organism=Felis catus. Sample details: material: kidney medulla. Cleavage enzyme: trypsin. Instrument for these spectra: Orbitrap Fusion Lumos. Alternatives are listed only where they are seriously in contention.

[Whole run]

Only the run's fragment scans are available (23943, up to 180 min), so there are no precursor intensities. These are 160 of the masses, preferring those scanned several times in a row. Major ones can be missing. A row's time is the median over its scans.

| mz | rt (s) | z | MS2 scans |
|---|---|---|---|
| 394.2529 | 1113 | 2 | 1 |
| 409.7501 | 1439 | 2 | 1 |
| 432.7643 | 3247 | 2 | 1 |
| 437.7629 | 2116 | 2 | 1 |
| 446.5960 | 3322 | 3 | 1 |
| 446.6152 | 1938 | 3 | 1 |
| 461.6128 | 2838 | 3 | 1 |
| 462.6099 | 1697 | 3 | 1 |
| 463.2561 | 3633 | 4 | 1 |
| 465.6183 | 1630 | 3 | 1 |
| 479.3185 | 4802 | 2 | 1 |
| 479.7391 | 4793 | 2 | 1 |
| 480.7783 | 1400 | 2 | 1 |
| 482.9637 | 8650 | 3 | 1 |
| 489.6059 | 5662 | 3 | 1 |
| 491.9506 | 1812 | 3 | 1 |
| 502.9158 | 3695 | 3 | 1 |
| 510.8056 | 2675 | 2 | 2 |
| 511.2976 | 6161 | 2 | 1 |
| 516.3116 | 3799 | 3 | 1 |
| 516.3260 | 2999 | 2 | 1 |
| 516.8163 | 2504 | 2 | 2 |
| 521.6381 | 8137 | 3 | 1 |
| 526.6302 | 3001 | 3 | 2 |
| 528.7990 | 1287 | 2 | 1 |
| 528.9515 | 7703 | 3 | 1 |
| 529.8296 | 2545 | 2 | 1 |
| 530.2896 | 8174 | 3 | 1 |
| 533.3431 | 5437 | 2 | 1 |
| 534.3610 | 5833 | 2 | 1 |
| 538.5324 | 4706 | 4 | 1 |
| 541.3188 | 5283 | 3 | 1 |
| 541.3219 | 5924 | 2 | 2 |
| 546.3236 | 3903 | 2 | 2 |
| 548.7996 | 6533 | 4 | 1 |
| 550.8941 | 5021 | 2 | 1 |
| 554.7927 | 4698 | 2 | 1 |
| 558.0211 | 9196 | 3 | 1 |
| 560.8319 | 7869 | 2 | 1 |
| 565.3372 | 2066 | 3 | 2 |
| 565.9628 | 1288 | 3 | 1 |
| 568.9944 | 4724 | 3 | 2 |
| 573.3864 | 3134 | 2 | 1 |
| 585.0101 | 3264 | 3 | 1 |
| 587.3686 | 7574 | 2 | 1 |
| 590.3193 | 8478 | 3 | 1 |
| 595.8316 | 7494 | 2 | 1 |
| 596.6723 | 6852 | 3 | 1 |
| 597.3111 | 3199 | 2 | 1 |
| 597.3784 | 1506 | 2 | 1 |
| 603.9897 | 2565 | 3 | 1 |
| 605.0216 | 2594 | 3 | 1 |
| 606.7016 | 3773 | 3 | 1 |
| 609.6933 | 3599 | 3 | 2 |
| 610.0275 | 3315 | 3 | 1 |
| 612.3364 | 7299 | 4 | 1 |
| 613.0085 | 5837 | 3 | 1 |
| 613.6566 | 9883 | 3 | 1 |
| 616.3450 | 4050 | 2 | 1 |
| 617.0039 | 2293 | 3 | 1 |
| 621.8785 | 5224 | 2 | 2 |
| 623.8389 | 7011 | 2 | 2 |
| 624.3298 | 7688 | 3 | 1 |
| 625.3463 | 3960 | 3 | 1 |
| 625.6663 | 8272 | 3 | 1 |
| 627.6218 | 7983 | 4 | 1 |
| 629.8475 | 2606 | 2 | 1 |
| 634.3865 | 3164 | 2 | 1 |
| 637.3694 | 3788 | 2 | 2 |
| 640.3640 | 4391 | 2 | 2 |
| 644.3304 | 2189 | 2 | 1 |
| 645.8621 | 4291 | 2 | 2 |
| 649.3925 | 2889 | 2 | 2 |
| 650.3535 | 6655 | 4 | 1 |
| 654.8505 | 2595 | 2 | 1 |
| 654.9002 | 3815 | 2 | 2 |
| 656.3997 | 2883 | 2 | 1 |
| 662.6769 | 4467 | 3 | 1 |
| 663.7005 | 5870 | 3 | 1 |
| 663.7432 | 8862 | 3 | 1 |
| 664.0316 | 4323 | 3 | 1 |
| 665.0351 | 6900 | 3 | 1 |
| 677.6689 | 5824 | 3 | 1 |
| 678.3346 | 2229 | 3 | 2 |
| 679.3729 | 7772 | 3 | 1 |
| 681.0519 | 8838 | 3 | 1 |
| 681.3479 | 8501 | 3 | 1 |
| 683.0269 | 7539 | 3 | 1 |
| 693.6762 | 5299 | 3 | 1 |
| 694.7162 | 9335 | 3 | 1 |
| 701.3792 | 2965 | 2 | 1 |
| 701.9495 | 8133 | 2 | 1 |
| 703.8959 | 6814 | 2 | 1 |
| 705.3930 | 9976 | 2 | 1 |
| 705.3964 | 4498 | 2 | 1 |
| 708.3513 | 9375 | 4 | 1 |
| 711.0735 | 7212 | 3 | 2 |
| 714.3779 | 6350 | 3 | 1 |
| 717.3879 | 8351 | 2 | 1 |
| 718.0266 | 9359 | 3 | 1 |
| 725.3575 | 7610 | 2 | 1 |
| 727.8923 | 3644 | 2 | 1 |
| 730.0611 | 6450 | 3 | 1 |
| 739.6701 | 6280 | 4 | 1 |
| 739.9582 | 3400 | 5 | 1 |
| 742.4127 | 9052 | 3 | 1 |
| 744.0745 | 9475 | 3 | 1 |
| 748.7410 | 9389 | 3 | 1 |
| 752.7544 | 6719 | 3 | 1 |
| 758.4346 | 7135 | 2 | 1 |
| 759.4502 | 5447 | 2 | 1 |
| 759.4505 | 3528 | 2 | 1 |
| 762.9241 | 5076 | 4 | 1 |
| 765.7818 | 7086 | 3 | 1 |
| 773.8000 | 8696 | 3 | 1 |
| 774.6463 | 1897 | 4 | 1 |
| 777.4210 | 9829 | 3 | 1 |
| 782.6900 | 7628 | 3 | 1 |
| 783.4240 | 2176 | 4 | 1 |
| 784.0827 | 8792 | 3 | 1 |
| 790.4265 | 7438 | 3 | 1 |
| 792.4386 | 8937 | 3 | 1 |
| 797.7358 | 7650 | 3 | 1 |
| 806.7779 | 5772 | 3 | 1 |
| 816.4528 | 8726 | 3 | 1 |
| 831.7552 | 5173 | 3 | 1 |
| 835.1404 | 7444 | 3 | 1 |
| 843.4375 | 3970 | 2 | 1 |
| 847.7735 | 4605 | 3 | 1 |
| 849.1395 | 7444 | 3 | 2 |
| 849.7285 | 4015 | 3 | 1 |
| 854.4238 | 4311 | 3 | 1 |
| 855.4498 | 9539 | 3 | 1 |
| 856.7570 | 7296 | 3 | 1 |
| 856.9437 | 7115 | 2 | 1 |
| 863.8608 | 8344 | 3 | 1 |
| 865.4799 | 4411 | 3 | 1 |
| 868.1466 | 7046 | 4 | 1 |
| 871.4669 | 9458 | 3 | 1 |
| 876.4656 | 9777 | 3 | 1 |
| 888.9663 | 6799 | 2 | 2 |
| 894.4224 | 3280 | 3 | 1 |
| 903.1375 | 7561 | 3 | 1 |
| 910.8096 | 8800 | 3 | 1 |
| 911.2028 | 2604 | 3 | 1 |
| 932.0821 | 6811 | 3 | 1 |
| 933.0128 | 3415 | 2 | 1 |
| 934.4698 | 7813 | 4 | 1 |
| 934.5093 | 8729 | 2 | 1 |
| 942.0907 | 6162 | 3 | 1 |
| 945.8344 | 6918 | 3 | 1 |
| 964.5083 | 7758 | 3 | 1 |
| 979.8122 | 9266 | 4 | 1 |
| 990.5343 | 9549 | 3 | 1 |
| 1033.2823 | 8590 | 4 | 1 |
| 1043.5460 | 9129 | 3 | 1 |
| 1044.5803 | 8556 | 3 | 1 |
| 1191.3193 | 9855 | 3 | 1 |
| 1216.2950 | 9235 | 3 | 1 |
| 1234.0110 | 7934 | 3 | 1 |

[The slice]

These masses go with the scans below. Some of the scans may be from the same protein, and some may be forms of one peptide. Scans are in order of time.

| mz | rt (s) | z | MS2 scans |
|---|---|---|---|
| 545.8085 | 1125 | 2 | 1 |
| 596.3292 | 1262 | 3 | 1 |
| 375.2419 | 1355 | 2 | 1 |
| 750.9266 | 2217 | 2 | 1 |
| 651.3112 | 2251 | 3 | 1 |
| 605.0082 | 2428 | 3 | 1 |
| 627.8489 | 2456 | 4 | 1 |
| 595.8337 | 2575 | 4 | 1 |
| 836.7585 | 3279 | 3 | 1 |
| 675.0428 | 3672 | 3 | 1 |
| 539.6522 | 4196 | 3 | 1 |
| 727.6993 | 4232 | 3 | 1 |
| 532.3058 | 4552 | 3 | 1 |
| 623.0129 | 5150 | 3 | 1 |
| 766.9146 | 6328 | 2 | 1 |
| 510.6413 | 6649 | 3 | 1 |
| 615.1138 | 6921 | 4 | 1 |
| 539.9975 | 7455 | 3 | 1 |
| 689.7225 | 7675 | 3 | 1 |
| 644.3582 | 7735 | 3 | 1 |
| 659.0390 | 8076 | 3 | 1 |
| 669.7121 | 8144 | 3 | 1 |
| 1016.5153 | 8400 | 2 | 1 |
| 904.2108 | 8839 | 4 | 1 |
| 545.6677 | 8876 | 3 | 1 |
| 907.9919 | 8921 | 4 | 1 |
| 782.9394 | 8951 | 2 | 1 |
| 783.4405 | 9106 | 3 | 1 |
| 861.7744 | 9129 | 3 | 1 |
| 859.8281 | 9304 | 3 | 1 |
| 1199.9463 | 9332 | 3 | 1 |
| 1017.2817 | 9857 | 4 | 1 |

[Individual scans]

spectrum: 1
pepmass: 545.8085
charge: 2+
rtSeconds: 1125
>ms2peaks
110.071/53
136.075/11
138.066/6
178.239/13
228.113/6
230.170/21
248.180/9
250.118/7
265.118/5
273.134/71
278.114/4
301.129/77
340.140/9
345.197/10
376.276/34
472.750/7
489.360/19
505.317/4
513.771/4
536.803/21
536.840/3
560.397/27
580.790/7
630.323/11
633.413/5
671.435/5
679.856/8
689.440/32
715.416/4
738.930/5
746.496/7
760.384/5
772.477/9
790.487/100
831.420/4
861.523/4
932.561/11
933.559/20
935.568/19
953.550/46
Match: HYTEAIK(tmt)
Match probability: 99%
What each peak is: {"110.071": "imm H", "136.075": "imm Y", "230.170": "cleaved tag", "265.118": "YT internal", "273.134": "a_2", "301.129": "b_2", "376.276": "y_1", "489.360": "y_2", "536.803": "precursor-H2O++", "560.397": "y_3", "671.435": "y_4-H2O", "689.440": "y_4", "772.477": "y_5-H2O", "790.487": "y_5", "953.550": "y_6"}

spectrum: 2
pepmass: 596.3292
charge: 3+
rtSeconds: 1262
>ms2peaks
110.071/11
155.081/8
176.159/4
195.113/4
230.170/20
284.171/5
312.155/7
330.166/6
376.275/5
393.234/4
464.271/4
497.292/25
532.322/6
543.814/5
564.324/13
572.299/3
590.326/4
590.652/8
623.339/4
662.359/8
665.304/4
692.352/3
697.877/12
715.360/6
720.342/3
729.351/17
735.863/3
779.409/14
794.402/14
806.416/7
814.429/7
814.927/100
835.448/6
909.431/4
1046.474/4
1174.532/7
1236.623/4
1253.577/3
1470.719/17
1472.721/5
Match: (tmt)-YAGK(tmt)DGNSC(cam)K(tmt)
Match probability: 99%
What each peak is: {"230.170": "cleaved tag", "376.275": "y_1", "393.234": "b_1", "464.271": "b_2", "497.292": "b_5++", "590.326": "precursor-H2O+++", "590.652": "precursor-NH3+++", "623.339": "y_3", "662.359": "y_8++", "697.877": "y_9++", "794.402": "y_5", "909.431": "y_6"}

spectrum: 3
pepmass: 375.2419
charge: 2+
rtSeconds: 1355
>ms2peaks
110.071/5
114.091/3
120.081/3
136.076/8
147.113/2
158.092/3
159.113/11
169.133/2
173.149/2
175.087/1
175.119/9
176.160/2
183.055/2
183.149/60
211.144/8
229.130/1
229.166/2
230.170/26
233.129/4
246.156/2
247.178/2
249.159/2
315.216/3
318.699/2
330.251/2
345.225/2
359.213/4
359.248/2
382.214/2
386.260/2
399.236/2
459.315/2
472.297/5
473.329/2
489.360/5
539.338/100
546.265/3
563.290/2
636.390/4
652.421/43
Match: no confident match

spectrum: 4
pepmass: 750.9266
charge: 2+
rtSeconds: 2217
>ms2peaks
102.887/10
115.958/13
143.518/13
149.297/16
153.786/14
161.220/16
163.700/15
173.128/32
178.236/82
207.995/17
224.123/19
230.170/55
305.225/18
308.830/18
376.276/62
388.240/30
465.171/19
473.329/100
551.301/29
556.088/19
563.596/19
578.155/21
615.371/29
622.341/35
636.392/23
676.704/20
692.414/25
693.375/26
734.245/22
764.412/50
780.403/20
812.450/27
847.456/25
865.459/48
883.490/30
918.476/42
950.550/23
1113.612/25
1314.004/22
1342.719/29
Match: (tmt)-SAYAAATYPK(tmt)
Match probability: 99%
What each peak is: {"230.170": "cleaved tag", "376.276": "y_1", "388.240": "b_2", "473.329": "y_2", "551.301": "b_3", "622.341": "b_4", "636.392": "y_3", "693.375": "b_5", "764.412": "b_6", "847.456": "b_7-H2O", "865.459": "b_7", "950.550": "y_7", "1113.612": "y_8"}

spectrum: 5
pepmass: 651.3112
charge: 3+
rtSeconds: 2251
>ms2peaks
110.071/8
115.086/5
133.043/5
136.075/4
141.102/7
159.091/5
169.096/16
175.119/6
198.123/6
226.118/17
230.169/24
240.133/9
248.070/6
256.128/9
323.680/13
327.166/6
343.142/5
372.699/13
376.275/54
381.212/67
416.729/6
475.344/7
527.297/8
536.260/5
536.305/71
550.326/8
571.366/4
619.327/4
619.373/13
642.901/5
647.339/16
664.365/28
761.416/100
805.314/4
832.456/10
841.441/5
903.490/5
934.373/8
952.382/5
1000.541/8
Match: LSC(cam)SSSGWSPAAPQC(cam)K(tmt)
Match probability: 90%
What each peak is: {"133.043": "imm C(cam)", "141.102": "PA-CO internal", "159.091": "imm W", "169.096": "PA internal", "198.123": "PQ-CO internal", "226.118": "PQ internal", "230.169": "cleaved tag", "240.133": "PAA internal", "248.070": "SC(cam) internal", "256.128": "SPA internal", "327.166": "SPAA internal", "343.142": "b_3-H2O", "372.699": "y_4-NH3++", "376.275": "y_1", "381.212": "y_4++", "416.729": "y_5++", "536.305": "y_2", "647.339": "y_3-NH3", "664.365": "y_3", "761.416": "y_4", "832.456": "y_5", "903.490": "y_6", "934.373": "b_9-H2O", "952.382": "b_9", "1000.541": "y_7"}

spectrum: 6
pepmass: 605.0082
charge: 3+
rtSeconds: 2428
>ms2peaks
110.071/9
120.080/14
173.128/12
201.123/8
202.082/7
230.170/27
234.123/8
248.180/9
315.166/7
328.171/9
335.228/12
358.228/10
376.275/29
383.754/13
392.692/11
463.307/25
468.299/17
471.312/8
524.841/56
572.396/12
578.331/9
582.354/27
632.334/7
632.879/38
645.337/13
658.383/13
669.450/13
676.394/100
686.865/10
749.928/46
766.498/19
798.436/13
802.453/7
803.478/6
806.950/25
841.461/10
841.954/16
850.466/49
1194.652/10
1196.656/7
Match: ISNFSTDIK(tmt)DSK(tmt)
Match probability: 99%
What each peak is: {"120.080": "imm F", "173.128": "a_2", "201.123": "b_2", "202.082": "SN internal", "230.170": "cleaved tag", "315.166": "b_3", "376.275": "y_1", "463.307": "y_2", "468.299": "y_4++", "524.841": "y_5++", "578.331": "y_3", "582.354": "y_6++", "632.879": "y_7++", "676.394": "y_8++", "749.928": "y_9++", "798.436": "y_10-NH3++", "806.950": "y_10++", "841.461": "y_11-H2O++", "841.954": "y_11-NH3++", "850.466": "y_11++"}

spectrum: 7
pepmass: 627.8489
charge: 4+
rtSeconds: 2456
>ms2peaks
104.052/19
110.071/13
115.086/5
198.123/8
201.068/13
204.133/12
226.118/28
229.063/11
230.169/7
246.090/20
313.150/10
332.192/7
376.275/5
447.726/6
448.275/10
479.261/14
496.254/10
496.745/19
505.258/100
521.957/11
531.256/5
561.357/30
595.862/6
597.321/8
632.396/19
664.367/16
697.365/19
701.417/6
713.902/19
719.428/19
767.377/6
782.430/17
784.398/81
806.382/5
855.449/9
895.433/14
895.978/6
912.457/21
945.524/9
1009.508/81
Match: (tmt)-AFLASPEHVNRPINGN(deam)GK(tmt)Q
Match probability: 60%
Competing matches: (tmt)-AFLASPEHVNRPIN(deam)GNGK(tmt)Q (confidence 15%); (tmt)-AFLASPEHVNRPINGNGK(tmt)Q(deam) (confidence 10%); something unlisted (confidence 15%)
Localization is not certain.
What each peak is (best match): {"110.071": "imm H", "230.169": "cleaved tag", "448.275": "b_2", "521.957": "y_12+++", "561.357": "b_3", "597.321": "y_14+++", "632.396": "b_4", "664.367": "y_10++", "701.417": "b_5-H2O", "713.902": "y_11++", "719.428": "b_5", "782.430": "y_12++", "945.524": "b_7"}

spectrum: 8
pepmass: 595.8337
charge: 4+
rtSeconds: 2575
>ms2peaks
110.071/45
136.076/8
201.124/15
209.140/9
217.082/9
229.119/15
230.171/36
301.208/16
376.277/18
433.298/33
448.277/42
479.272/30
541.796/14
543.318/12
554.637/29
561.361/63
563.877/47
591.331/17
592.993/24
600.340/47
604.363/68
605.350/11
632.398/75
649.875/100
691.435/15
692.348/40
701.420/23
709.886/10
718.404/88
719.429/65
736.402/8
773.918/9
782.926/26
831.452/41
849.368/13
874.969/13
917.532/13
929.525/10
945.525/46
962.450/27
Match: (tmt)-AFLASPEHVNRPIN(deam)GNGK(tmt)
Match probability: 70%
Competing matches: (tmt)-AFLASPEHVNRPINGN(deam)GK(tmt) (confidence 10%); something unlisted (confidence 20%)
Localization is not certain.
What each peak is (best match): {"110.071": "imm H", "201.124": "IN(deam)-CO internal", "229.119": "IN(deam) internal", "230.171": "cleaved tag", "301.208": "b_1", "376.277": "y_1", "433.298": "y_2", "448.277": "b_2", "479.272": "y_11+++", "541.796": "b_8++", "543.318": "y_8++", "554.637": "y_13+++", "561.361": "b_3", "591.331": "b_9++", "592.993": "b_14+++", "600.340": "y_9++", "604.363": "y_4", "632.398": "b_4", "649.875": "y_10++", "691.435": "a_5", "701.420": "b_5-H2O", "709.886": "y_11-NH3++", "718.404": "y_11++", "719.429": "b_5", "773.918": "y_12-H2O++", "782.926": "y_12++", "831.452": "y_13++", "874.969": "y_14++", "917.532": "a_7", "929.525": "y_7", "945.525": "b_7"}

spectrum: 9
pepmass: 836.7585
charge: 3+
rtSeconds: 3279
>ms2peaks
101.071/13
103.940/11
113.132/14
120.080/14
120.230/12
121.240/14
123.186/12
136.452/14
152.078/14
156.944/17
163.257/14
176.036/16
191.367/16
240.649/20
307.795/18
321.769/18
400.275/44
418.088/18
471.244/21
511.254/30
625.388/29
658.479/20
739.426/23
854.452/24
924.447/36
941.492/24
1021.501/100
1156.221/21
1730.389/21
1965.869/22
Match: (tmt)-VAPQNDSFGTQLPPMHQQQR
Match probability: 90%
What each peak is: {"101.071": "imm Q", "120.080": "imm F", "400.275": "b_2", "511.254": "y_8++", "625.388": "b_4", "739.426": "b_5", "854.452": "b_6", "924.447": "y_7", "941.492": "b_7", "1021.501": "y_8"}

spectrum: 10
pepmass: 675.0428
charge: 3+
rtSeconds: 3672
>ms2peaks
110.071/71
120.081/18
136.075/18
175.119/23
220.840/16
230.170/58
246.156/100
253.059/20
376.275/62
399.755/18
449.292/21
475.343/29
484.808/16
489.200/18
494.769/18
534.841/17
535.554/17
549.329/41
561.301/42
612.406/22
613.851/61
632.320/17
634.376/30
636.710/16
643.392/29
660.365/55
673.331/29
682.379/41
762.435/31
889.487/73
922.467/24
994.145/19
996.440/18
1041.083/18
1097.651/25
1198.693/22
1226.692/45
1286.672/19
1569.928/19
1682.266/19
Match: (tmt)-RLDALVAEEHVTVDAR
Match probability: 99%
What each peak is: {"110.071": "imm H", "175.119": "y_1", "230.170": "cleaved tag", "246.156": "y_2", "399.755": "b_5++", "449.292": "b_6++", "484.808": "b_7++", "549.329": "b_8++", "561.301": "y_5", "613.851": "b_9++", "660.365": "y_6", "682.379": "b_10++", "889.487": "b_14++", "1097.651": "b_8", "1198.693": "a_9", "1226.692": "b_9"}

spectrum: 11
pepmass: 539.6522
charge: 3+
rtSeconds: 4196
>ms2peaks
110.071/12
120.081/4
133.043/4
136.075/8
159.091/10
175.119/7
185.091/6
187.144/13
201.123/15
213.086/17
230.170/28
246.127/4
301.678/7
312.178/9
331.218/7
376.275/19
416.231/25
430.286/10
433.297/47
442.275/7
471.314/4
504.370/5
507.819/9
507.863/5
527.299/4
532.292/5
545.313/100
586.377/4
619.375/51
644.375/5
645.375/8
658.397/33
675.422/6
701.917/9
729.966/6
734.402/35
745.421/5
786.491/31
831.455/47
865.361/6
Match: TVDLK(tmt)PDWGK(tmt)
Match probability: 99%
What each peak is: {"159.091": "imm W", "185.091": "PD-CO internal", "201.123": "b_2", "213.086": "PD internal", "230.170": "cleaved tag", "301.678": "y_3-NH3++", "376.275": "y_1", "416.231": "y_5++", "433.297": "y_2", "442.275": "b_6++", "586.377": "DLK(tmt) internal", "619.375": "y_3", "734.402": "y_4", "786.491": "b_5", "831.455": "y_5"}

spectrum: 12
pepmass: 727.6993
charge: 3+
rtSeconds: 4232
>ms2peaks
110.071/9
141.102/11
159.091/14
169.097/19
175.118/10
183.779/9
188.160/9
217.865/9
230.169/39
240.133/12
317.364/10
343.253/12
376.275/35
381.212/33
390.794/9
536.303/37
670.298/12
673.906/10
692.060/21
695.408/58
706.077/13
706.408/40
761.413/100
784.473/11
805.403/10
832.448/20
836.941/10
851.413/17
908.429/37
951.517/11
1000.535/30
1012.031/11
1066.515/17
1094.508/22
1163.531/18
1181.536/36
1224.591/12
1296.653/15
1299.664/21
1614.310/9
Relative to scan 5, the neutral mass is about 229.16 Da heavier. The peaks in common include scan 5's y_1, y_2, y_4, y_4++, y_5 and y_7. Shifted by that mass: scan 5's b_9 to 1181.536.
Match: (tmt)-LSC(cam)SSSGWSPAAPQC(cam)K(tmt)
Match probability: 99%
What each peak is: {"141.102": "PA-CO internal", "159.091": "imm W", "169.097": "PA internal", "230.169": "cleaved tag", "240.133": "PAA internal", "343.253": "b_1", "376.275": "y_1", "381.212": "y_4++", "536.303": "y_2", "761.413": "y_4", "832.448": "y_5", "851.413": "b_6", "908.429": "b_7", "1000.535": "y_7", "1066.515": "a_8", "1094.508": "b_8", "1163.531": "b_9-H2O", "1181.536": "b_9"}

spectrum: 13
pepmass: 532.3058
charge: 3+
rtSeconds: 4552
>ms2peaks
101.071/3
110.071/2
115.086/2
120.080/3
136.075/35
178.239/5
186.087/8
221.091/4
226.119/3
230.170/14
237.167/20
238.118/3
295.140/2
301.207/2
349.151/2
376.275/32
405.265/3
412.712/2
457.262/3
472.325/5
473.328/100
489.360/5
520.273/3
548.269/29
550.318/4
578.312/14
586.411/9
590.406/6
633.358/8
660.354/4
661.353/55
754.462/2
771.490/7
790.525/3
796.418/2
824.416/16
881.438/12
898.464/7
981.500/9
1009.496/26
Match: (tmt)-ASC(cam)LYGQLPK(tmt)
Match probability: 99%
What each peak is: {"101.071": "imm Q", "136.075": "imm Y", "186.087": "GQ internal", "221.091": "YG internal", "230.170": "cleaved tag", "237.167": "y_2++", "301.207": "b_1", "349.151": "YGQ internal", "376.275": "y_1", "473.328": "y_2", "520.273": "a_3", "548.269": "b_3", "586.411": "y_3", "633.358": "a_4", "661.353": "b_4", "754.462": "y_5-NH3", "771.490": "y_5", "796.418": "a_5", "824.416": "b_5", "881.438": "b_6", "981.500": "a_7", "1009.496": "b_7"}

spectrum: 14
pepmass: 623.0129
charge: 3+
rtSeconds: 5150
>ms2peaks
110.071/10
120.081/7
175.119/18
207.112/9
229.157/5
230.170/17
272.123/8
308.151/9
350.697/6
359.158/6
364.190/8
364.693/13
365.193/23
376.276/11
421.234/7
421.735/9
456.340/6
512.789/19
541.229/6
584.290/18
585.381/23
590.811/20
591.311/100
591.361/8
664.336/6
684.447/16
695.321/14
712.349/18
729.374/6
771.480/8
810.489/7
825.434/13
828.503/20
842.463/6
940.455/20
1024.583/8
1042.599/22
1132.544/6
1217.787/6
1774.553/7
Match: (tmt)-ILEVSGVDLQNASHR
Match probability: 99%
What each peak is: {"110.071": "imm H", "175.119": "y_1", "230.170": "cleaved tag", "272.123": "GVD internal", "359.158": "SGVD internal", "456.340": "b_2", "584.290": "y_5", "585.381": "b_3", "684.447": "b_4", "695.321": "y_6-NH3", "712.349": "y_6", "771.480": "b_5", "810.489": "b_6-H2O", "825.434": "y_7", "828.503": "b_6", "940.455": "y_8", "1024.583": "b_8-H2O", "1042.599": "b_8"}

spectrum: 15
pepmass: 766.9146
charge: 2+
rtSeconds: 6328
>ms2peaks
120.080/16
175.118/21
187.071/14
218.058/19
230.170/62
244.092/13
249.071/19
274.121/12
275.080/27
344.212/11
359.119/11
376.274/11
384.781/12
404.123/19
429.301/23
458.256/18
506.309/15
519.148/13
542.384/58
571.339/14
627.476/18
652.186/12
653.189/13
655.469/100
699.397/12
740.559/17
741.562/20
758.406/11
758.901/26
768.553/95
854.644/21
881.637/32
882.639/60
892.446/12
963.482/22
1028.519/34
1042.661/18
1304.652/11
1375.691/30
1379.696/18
Match: K(tmt)ALLLLC(cam)GGEDD
Match probability: 75%
Competing matches: (tmt)-KALLLLC(cam)GGEDD (confidence 5%); something unlisted (confidence 20%)
Localization is not certain.
What each peak is (best match): {"230.170": "cleaved tag", "244.092": "GGE internal", "249.071": "y_2", "275.080": "C(cam)GG internal", "359.119": "GGED internal", "404.123": "C(cam)GGE internal", "429.301": "b_2", "542.384": "b_3", "627.476": "a_4", "652.186": "y_6", "655.469": "b_4", "740.559": "a_5", "768.553": "b_5", "881.637": "b_6"}

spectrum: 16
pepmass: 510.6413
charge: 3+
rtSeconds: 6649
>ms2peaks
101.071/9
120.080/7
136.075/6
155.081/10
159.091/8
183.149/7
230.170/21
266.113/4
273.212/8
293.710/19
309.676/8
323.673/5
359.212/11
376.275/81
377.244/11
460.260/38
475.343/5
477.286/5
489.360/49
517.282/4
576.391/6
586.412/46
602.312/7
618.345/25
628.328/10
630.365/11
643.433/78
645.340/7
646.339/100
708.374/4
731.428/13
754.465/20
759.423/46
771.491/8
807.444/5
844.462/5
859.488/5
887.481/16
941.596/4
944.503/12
Match: (tmt)-ETWLQGPLK(tmt)
Match probability: 99%
What each peak is: {"101.071": "imm Q", "155.081": "GP internal", "159.091": "imm W", "230.170": "cleaved tag", "293.710": "y_3++", "359.212": "b_1", "376.275": "y_1", "460.260": "b_2", "489.360": "y_2", "586.412": "y_3", "618.345": "a_3", "628.328": "b_3-H2O", "643.433": "y_4", "646.339": "b_3", "731.428": "a_4", "754.465": "y_5-NH3", "759.423": "b_4", "771.491": "y_5", "859.488": "a_5", "887.481": "b_5", "944.503": "b_6"}

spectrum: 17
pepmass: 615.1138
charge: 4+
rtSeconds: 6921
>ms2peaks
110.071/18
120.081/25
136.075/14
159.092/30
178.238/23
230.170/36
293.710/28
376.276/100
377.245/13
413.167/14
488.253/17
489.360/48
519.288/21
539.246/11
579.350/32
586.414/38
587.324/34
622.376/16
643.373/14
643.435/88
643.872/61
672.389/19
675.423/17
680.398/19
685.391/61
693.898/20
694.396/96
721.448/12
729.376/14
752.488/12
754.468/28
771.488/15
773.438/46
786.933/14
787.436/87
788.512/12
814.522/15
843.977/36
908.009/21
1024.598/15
Relative to scan 16, the neutral mass is about 927.52 Da heavier. Recurring here: that scan's y_1, y_2, y_3, y_3++, y_4 and y_5.
Match: (tmt)-EEVVNK(tmt)ETWLQGPLK(tmt)
Match probability: 99%
What each peak is: {"159.092": "imm W", "230.170": "cleaved tag", "293.710": "y_3++", "376.276": "y_1", "488.253": "b_2", "489.360": "y_2", "579.350": "b_6++", "586.414": "y_3", "587.324": "b_3", "643.435": "y_4", "643.872": "b_7++", "685.391": "b_8-H2O++", "694.396": "b_8++", "754.468": "y_5-NH3", "771.488": "y_5", "787.436": "b_9++", "843.977": "b_10++", "908.009": "b_11++"}

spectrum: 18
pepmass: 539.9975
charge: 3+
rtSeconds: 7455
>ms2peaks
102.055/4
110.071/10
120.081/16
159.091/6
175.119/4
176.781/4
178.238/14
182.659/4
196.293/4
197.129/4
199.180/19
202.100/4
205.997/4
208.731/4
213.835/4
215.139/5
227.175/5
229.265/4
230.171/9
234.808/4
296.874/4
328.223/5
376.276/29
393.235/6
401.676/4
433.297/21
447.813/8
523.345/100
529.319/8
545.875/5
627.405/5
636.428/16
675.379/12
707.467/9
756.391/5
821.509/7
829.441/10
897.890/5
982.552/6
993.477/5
Match: IITLTGPTNAIFK(tmt)
Match probability: 99%
What each peak is: {"120.081": "imm F", "197.129": "IT-H2O internal", "199.180": "a_2", "215.139": "IT internal", "227.175": "b_2", "230.171": "cleaved tag", "328.223": "b_3", "376.276": "y_1", "523.345": "y_2", "636.428": "y_3", "707.467": "y_4", "821.509": "y_5", "982.552": "b_10"}

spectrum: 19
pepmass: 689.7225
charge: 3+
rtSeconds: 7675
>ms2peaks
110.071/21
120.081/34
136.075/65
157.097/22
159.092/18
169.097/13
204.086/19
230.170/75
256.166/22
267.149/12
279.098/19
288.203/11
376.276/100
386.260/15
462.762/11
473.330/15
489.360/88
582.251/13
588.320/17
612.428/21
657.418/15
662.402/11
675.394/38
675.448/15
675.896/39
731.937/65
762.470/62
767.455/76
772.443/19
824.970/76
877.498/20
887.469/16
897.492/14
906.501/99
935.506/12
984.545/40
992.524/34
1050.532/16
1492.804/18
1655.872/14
Match: no confident match

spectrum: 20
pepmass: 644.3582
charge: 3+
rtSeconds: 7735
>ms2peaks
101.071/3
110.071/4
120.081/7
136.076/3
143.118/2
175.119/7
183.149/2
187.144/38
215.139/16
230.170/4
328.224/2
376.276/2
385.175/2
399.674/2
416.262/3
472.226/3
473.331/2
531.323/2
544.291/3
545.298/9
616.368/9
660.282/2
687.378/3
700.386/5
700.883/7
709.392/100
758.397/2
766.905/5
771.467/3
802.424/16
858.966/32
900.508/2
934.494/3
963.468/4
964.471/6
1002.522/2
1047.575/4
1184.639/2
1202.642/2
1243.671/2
Match: TLLADPTYRELIEQLR
Match probability: 99%
What each peak is: {"101.071": "imm Q", "136.076": "imm Y", "175.119": "y_1", "187.144": "a_2", "215.139": "b_2", "328.224": "b_3", "416.262": "y_3", "545.298": "y_4", "700.386": "y_11-H2O++", "700.883": "y_11-NH3++", "709.392": "y_11++", "758.397": "b_13++", "766.905": "y_12++", "771.467": "y_6", "802.424": "y_13++", "858.966": "y_14++", "900.508": "y_7", "1202.642": "y_9-NH3"}

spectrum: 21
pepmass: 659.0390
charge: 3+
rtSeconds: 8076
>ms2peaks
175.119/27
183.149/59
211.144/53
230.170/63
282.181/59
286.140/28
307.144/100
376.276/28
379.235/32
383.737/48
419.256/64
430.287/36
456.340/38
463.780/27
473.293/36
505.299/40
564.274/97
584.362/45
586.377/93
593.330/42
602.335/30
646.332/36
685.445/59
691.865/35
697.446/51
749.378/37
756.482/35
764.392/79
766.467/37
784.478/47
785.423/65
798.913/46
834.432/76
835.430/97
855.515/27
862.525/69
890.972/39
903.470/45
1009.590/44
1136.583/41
Match: (tmt)-SLPGLSAATLASLGGTSSR
Match probability: 99%
What each peak is: {"175.119": "y_1", "230.170": "cleaved tag", "430.287": "b_2", "564.274": "y_6", "584.362": "b_4", "697.446": "b_5", "756.482": "a_6", "764.392": "y_8", "766.467": "b_6-H2O", "784.478": "b_6", "835.430": "y_9", "855.515": "b_7", "1009.590": "b_9-H2O"}

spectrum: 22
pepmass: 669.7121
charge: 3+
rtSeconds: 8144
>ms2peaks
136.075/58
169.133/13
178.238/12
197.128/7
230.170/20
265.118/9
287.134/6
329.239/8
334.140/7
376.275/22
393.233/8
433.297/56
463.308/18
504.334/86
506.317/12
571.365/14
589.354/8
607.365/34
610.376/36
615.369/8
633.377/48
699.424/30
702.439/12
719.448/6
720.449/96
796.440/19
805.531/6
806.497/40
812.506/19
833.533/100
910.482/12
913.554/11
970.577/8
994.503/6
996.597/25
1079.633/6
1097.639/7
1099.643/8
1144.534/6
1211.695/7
Match: (tmt)-YITLIYTNYEAGK(tmt)
Match probability: 99%
What each peak is: {"136.075": "imm Y", "230.170": "cleaved tag", "265.118": "YT internal", "376.275": "y_1", "393.233": "b_1", "433.297": "y_2", "504.334": "y_3", "506.317": "b_2", "589.354": "b_3-H2O", "607.365": "b_3", "615.369": "y_4-H2O", "633.377": "y_4", "702.439": "b_4-H2O", "720.449": "b_4", "796.440": "y_5", "833.533": "b_5", "910.482": "y_6", "994.503": "y_7-NH3", "996.597": "b_6", "1079.633": "b_7-H2O", "1097.639": "b_7", "1211.695": "b_8"}
Further peaks fit a co-eluting peptide: (tmt)-VLEQLTGQTPVFSK(tmt) [z=3] - y_2 463.308, b_3 571.365, y_3 610.376, b_4 699.424, y_5 806.497, b_5 812.506, b_6 913.554, b_7 970.577

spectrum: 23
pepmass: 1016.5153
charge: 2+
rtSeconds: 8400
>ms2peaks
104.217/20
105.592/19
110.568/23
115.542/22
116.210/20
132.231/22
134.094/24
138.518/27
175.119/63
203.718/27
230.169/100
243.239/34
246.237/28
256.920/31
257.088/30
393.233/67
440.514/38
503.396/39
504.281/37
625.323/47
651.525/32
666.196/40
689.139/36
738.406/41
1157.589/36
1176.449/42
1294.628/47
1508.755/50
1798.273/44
Match: (tmt)-YMTISGFQIEETIDR
Match probability: 99%
What each peak is: {"175.119": "y_1", "230.169": "cleaved tag", "393.233": "b_1", "504.281": "y_4", "625.323": "b_3", "738.406": "b_4", "1157.589": "b_8", "1294.628": "y_11", "1508.755": "y_13"}

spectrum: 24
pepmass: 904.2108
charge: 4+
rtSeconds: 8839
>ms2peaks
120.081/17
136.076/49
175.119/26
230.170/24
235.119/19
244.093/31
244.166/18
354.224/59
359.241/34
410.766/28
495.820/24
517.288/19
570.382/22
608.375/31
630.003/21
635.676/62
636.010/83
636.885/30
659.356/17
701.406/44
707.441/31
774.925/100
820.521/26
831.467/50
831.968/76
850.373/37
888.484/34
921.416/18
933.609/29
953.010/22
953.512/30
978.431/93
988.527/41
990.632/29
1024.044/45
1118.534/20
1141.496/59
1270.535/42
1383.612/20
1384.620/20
Match: (tmt)-VLGAHILGPGAGEM(ox)INEAALALEYGASC(cam)EDIAR
Match probability: 99%
What each peak is: {"136.076": "imm Y", "175.119": "y_1", "230.170": "cleaved tag", "244.093": "NE internal", "354.224": "b_5++", "359.241": "y_3", "410.766": "b_6++", "495.820": "b_8++", "570.382": "b_4", "608.375": "b_11++", "636.885": "b_12++", "701.406": "b_13++", "707.441": "b_5", "774.925": "b_14++", "820.521": "b_6", "831.467": "b_15++", "831.968": "b_15++ M+1", "850.373": "y_7", "888.484": "b_16++", "921.416": "y_8", "933.609": "b_7", "953.010": "b_17++", "953.512": "b_17++ M+1", "978.431": "y_9", "988.527": "b_18++", "990.632": "b_8", "1024.044": "b_19++", "1141.496": "y_10", "1270.535": "y_11", "1383.612": "y_12", "1384.620": "y_12 M+1"}

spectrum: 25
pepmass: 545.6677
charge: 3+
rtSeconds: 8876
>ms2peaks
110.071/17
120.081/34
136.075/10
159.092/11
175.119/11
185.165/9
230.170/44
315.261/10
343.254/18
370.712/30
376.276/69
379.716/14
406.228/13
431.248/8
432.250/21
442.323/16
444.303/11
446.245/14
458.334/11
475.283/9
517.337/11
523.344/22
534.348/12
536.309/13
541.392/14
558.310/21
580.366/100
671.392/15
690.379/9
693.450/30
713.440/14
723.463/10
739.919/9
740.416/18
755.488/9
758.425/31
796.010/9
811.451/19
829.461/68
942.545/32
Match: (tmt)-AQELSALLGFK(tmt)
Match probability: 99%
What each peak is: {"120.081": "imm F", "230.170": "cleaved tag", "376.276": "y_1", "523.344": "y_2", "558.310": "b_3", "580.366": "y_3", "671.392": "b_4", "693.450": "y_4", "740.416": "b_5-H2O", "758.425": "b_5", "811.451": "b_6-H2O", "829.461": "b_6", "942.545": "b_7"}

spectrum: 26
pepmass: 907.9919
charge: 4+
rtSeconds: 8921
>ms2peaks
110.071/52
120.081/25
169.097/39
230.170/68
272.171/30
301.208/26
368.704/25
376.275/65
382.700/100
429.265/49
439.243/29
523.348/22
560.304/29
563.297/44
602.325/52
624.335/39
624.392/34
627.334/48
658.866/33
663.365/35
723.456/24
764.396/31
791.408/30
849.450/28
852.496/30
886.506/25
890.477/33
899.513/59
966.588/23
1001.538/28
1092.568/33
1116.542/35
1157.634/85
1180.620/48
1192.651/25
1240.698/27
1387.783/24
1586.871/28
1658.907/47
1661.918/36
Match: (tmt)-AYYHLLEQVAPK(tmt)GDEEGIPAVVIDMSGLR
Match probability: 90%
What each peak is: {"110.071": "imm H", "230.170": "cleaved tag", "301.208": "b_1", "382.700": "b_4++", "439.243": "b_5++", "560.304": "b_7++", "563.297": "y_5", "624.335": "b_8++", "627.334": "b_3", "764.396": "b_4", "791.408": "y_7", "890.477": "y_8", "1001.538": "y_26+++", "1157.634": "y_11"}

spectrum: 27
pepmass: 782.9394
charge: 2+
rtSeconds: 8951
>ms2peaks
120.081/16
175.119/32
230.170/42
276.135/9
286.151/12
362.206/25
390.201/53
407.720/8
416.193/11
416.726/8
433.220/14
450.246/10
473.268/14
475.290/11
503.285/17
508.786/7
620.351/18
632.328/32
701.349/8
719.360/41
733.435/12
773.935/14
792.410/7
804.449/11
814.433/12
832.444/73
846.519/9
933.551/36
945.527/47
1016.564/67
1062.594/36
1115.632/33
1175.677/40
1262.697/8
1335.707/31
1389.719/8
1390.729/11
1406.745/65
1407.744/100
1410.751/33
Match: (tmt)-C(cam)IESLIAVFQR
Match probability: 99%
What each peak is: {"120.081": "imm F", "175.119": "y_1", "230.170": "cleaved tag", "276.135": "FQ internal", "286.151": "y_2-NH3", "362.206": "a_1", "390.201": "b_1", "433.220": "y_3-NH3", "450.246": "y_3", "475.290": "a_2", "503.285": "b_2", "620.351": "y_5", "632.328": "b_3", "701.349": "b_4-H2O", "719.360": "b_4", "733.435": "y_6", "773.935": "precursor-H2O++", "804.449": "a_5", "814.433": "b_5-H2O", "832.444": "b_5", "846.519": "y_7", "933.551": "y_8", "945.527": "b_6", "1016.564": "b_7", "1062.594": "y_9", "1115.632": "b_8", "1175.677": "y_10", "1262.697": "b_9"}

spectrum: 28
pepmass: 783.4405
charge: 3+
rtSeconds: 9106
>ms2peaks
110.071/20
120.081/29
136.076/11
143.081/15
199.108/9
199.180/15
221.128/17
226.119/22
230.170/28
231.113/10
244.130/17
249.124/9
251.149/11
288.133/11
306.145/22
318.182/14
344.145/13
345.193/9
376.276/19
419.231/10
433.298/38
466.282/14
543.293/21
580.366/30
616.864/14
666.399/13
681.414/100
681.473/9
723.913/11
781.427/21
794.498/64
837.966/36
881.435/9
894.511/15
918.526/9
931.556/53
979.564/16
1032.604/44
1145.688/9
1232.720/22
Match: AATFGLILDDVSLTHLTFGK(tmt)
Match probability: 99%
What each peak is: {"110.071": "imm H", "120.081": "imm F", "143.081": "b_2", "221.128": "TF-CO internal", "226.119": "b_3-H2O", "230.170": "cleaved tag", "231.113": "TF-H2O internal", "244.130": "b_3", "249.124": "TF internal", "251.149": "HL internal", "288.133": "TFG-H2O internal", "306.145": "TFG internal", "318.182": "FGL internal", "344.145": "LDD internal", "376.276": "y_1", "419.231": "TFGL internal", "433.298": "y_2", "466.282": "y_6++", "543.293": "b_6-H2O", "580.366": "y_3", "616.864": "y_9++", "666.399": "y_10++", "681.414": "y_4", "723.913": "y_11++", "781.427": "y_12++", "794.498": "y_5", "837.966": "y_13++", "894.511": "y_14++", "931.556": "y_6", "979.564": "y_16++", "1032.604": "y_7", "1145.688": "y_8", "1232.720": "y_9"}

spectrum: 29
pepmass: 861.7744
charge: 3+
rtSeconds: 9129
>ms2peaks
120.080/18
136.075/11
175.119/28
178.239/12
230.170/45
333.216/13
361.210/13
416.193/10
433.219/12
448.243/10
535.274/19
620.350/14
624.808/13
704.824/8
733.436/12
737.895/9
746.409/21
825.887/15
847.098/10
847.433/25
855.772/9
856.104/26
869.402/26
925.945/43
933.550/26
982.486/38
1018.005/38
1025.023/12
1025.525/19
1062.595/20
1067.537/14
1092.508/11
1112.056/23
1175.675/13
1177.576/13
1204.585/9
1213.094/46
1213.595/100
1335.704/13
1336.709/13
Compared with scan 27, the neutral mass is about 1018.44 Da heavier. The peaks in common include scan 27's y_1, y_5, y_6, y_8, y_9 and y_10.
Match: (tmt)-MSSPTETERC(cam)IESLIAVFQR
Match probability: 99%
What each peak is: {"120.080": "imm F", "175.119": "y_1", "230.170": "cleaved tag", "333.216": "a_1", "361.210": "b_1", "433.219": "y_3-NH3", "448.243": "b_2", "535.274": "b_3", "620.350": "y_5", "624.808": "b_9++", "704.824": "b_10++", "733.436": "y_6", "737.895": "y_12-NH3++", "746.409": "y_12++", "825.887": "b_12++", "855.772": "precursor-H2O+++", "856.104": "precursor-NH3+++", "869.402": "b_13++", "925.945": "b_14++", "933.550": "y_8", "982.486": "b_15++", "1018.005": "b_16++", "1025.023": "y_17++", "1025.525": "y_17++ M+1", "1062.595": "y_9", "1067.537": "b_17++", "1092.508": "b_8", "1112.056": "y_19++", "1175.675": "y_10", "1335.704": "y_11", "1336.709": "y_11 M+1"}

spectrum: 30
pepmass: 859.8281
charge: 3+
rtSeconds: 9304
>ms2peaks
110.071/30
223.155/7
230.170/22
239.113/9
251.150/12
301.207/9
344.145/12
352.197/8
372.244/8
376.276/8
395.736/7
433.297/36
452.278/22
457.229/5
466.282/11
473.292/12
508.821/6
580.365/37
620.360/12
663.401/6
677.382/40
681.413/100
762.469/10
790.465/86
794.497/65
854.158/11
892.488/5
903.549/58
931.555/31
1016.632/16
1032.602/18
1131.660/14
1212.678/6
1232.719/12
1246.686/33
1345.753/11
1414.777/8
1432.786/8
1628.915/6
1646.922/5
Against scan 28, the neutral mass is about 229.16 Da heavier. Shared peaks include scan 28's y_2, y_3, y_4, y_5, y_6, y_6++, y_7 and y_9. Moved by the same mass: that scan's b_2 to 372.244, b_3 to 473.292.
Match: (tmt)-AATFGLILDDVSLTHLTFGK(tmt)
Match probability: 99%
What each peak is: {"110.071": "imm H", "223.155": "HL-CO internal", "230.170": "cleaved tag", "239.113": "TH internal", "251.150": "HL internal", "301.207": "b_1", "344.145": "LDD internal", "352.197": "LTH internal", "372.244": "b_2", "376.276": "y_1", "433.297": "y_2", "457.229": "ILDD internal", "466.282": "y_6++", "473.292": "b_3", "580.365": "y_3", "620.360": "b_4", "663.401": "y_4-H2O", "677.382": "b_5", "681.413": "y_4", "762.469": "a_6", "790.465": "b_6", "794.497": "y_5", "854.158": "precursor-NH3+++", "892.488": "b_15++", "903.549": "b_7", "931.555": "y_6", "1016.632": "b_8", "1032.602": "y_7", "1131.660": "b_9", "1232.719": "y_9", "1246.686": "b_10", "1345.753": "b_11", "1414.777": "b_12-H2O", "1432.786": "b_12", "1628.915": "b_14-H2O", "1646.922": "b_14"}

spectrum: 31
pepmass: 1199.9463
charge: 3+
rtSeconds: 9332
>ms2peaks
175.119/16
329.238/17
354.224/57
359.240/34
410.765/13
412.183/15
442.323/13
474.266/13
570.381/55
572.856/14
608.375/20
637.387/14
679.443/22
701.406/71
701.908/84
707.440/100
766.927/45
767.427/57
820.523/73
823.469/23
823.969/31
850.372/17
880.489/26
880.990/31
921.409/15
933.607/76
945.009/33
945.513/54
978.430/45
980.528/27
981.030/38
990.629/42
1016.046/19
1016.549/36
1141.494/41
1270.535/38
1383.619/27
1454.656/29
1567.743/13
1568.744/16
Against scan 24, this peptide measures about 16.00 Da lighter. The peaks in common include that scan's y_1, y_3, y_7, y_8, y_9, y_10, y_11 and y_12. Shifted by that mass, divided by the ion's charge: scan 24's b_14++ to 766.927, b_15++ to 823.469, b_16++ to 880.489, b_17++ to 945.009, b_18++ to 980.528.
Match: (tmt)-VLGAHILGPGAGEMINEAALALEYGASC(cam)EDIAR
Match probability: 99%
What each peak is: {"175.119": "y_1", "329.238": "b_1", "354.224": "b_5++", "359.240": "y_3", "410.765": "b_6++", "412.183": "PGAGE internal", "442.323": "b_2", "474.266": "y_4", "570.381": "b_4", "572.856": "b_10++", "608.375": "b_11++", "679.443": "a_5", "701.406": "b_13++", "701.908": "b_13++ M+1", "707.440": "b_5", "766.927": "b_14++", "767.427": "b_14++ M+1", "820.523": "b_6", "823.469": "b_15++", "823.969": "b_15++ M+1", "850.372": "y_7", "880.489": "b_16++", "880.990": "b_16++ M+1", "921.409": "y_8", "933.607": "b_7", "945.009": "b_17++", "945.513": "b_17++ M+1", "978.430": "y_9", "980.528": "b_18++", "981.030": "b_18++ M+1", "990.629": "b_8", "1016.046": "b_19++", "1016.549": "b_19++ M+1", "1141.494": "y_10", "1270.535": "y_11", "1383.619": "y_12", "1454.656": "y_13", "1567.743": "y_14", "1568.744": "y_14 M+1"}

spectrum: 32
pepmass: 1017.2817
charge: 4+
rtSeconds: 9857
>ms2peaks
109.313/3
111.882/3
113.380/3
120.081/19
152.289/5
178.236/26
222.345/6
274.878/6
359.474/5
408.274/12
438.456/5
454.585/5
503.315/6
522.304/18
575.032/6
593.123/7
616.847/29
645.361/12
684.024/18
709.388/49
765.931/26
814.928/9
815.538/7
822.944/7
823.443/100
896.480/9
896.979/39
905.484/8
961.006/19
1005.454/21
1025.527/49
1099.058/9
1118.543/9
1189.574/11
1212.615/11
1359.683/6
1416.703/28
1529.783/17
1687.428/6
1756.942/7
Match: (tmt)-K(tmt)LDTNSDGQLDFQEFLNLIGGLAIAC(cam)HDSFLR
Match probability: 99%
What each peak is: {"120.081": "imm F", "408.274": "b_3++", "522.304": "y_4", "616.847": "b_7++", "645.361": "b_8++", "709.388": "b_9++", "765.931": "b_10++", "814.928": "b_11-NH3++", "815.538": "b_3", "823.443": "b_11++", "896.979": "b_12++", "961.006": "b_13++", "1005.454": "y_8", "1025.527": "b_14++", "1099.058": "b_15++", "1118.543": "y_9", "1189.574": "y_10", "1212.615": "b_17++", "1359.683": "y_12", "1416.703": "y_13", "1529.783": "y_14"}

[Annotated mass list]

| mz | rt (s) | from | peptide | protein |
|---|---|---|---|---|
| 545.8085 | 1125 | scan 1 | HYTEAIK(tmt) | STIP1 |
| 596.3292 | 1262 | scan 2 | (tmt)-YAGK(tmt)DGNSC(cam)K(tmt) | S100A11 |
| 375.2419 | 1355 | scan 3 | unknown | - |
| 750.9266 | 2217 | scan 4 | (tmt)-SAYAAATYPK(tmt) | HGS |
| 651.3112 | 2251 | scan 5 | LSC(cam)SSSGWSPAAPQC(cam)K(tmt) | Sushi domain-containing protein (A0ABI7W889) |
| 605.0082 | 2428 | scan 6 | ISNFSTDIK(tmt)DSK(tmt) | LCP1 |
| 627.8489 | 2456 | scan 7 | (tmt)-AFLASPEHVNRPINGN(deam)GK(tmt)Q (site uncertain) | GSTP1 |
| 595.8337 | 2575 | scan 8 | (tmt)-AFLASPEHVNRPIN(deam)GNGK(tmt) (uncertain) | GSTP1, if the peptide is right |
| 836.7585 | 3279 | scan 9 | (tmt)-VAPQNDSFGTQLPPMHQQQR | a variant or close relative of FUBP1 |
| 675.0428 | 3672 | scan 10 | (tmt)-RLDALVAEEHVTVDAR | NUDT5 |
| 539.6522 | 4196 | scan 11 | TVDLK(tmt)PDWGK(tmt) | STIP1 |
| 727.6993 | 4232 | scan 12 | (tmt)-LSC(cam)SSSGWSPAAPQC(cam)K(tmt) | Sushi domain-containing protein (A0ABI7W889) |
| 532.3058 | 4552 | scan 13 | (tmt)-ASC(cam)LYGQLPK(tmt) | GSTP1 |
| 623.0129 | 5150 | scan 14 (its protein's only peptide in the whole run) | (tmt)-ILEVSGVDLQNASHR | PATJ (rests on one peptide) |
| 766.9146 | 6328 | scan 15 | K(tmt)ALLLLC(cam)GGEDD (site uncertain) | ANXA5 |
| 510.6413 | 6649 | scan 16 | (tmt)-ETWLQGPLK(tmt) | GSTP1 |
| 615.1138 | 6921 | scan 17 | (tmt)-EEVVNK(tmt)ETWLQGPLK(tmt) | GSTP1 |
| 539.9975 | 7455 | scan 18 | IITLTGPTNAIFK(tmt) | PCBP1 |
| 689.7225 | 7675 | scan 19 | unknown | - |
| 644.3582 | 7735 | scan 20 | TLLADPTYRELIEQLR | STIP1 |
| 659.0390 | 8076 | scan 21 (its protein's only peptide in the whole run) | (tmt)-SLPGLSAATLASLGGTSSR | LRRFIP1 (rests on one peptide) |
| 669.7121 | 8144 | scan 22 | (tmt)-YITLIYTNYEAGK(tmt) | GSTP1 |
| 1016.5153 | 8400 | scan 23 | (tmt)-YMTISGFQIEETIDR | ANXA5 |
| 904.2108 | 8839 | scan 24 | (tmt)-VLGAHILGPGAGEM(ox)INEAALALEYGASC(cam)EDIAR | DLD |
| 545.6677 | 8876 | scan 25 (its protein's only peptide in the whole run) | (tmt)-AQELSALLGFK(tmt) | HDHD5 (rests on one peptide) |
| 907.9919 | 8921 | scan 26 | (tmt)-AYYHLLEQVAPK(tmt)GDEEGIPAVVIDMSGLR | LCP1 |
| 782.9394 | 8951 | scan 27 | (tmt)-C(cam)IESLIAVFQR | S100A11 |
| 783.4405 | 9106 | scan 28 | AATFGLILDDVSLTHLTFGK(tmt) | PHB |
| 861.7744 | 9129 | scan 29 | (tmt)-MSSPTETERC(cam)IESLIAVFQR | S100A11 |
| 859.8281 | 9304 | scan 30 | (tmt)-AATFGLILDDVSLTHLTFGK(tmt) | PHB |
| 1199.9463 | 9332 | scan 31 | (tmt)-VLGAHILGPGAGEMINEAALALEYGASC(cam)EDIAR | DLD |
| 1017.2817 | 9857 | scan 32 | (tmt)-K(tmt)LDTNSDGQLDFQEFLNLIGGLAIAC(cam)HDSFLR | S100A11 |

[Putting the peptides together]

- Scans 1, 11 and 20: 3 peptides of Stress-induced-phosphoprotein 1 (STIP1, A0ABI8AM07). These scans cover residues 64-73, 145-160 and 382-388 of its 630 residues.
- Scans 2, 27, 29 and 32: 4 peptides of Protein S100 (S100A11, A0ABI7ZF55). These scans cover residues 4-33 and 66-97 of its 104 residues.
- Scans 6 and 26: 2 peptides of Lymphocyte cytosolic protein 1 (LCP1, A0ABI7ZKA3). These scans cover residues 410-450 of its 751 residues.
- Scans 7, 13, 16, 17 and 22: 5 peptides of glutathione transferase (GSTP1, A0ABI7Z468). These scans cover residues 259-283, 332-344 and 420-438 of its 438 residues. Scan 8 may belong here too.
- Scans 15 and 23: 2 peptides of Annexin (ANXA5, A0ABI7XV86). These scans cover residues 215-229 and 312-323 of its 323 residues.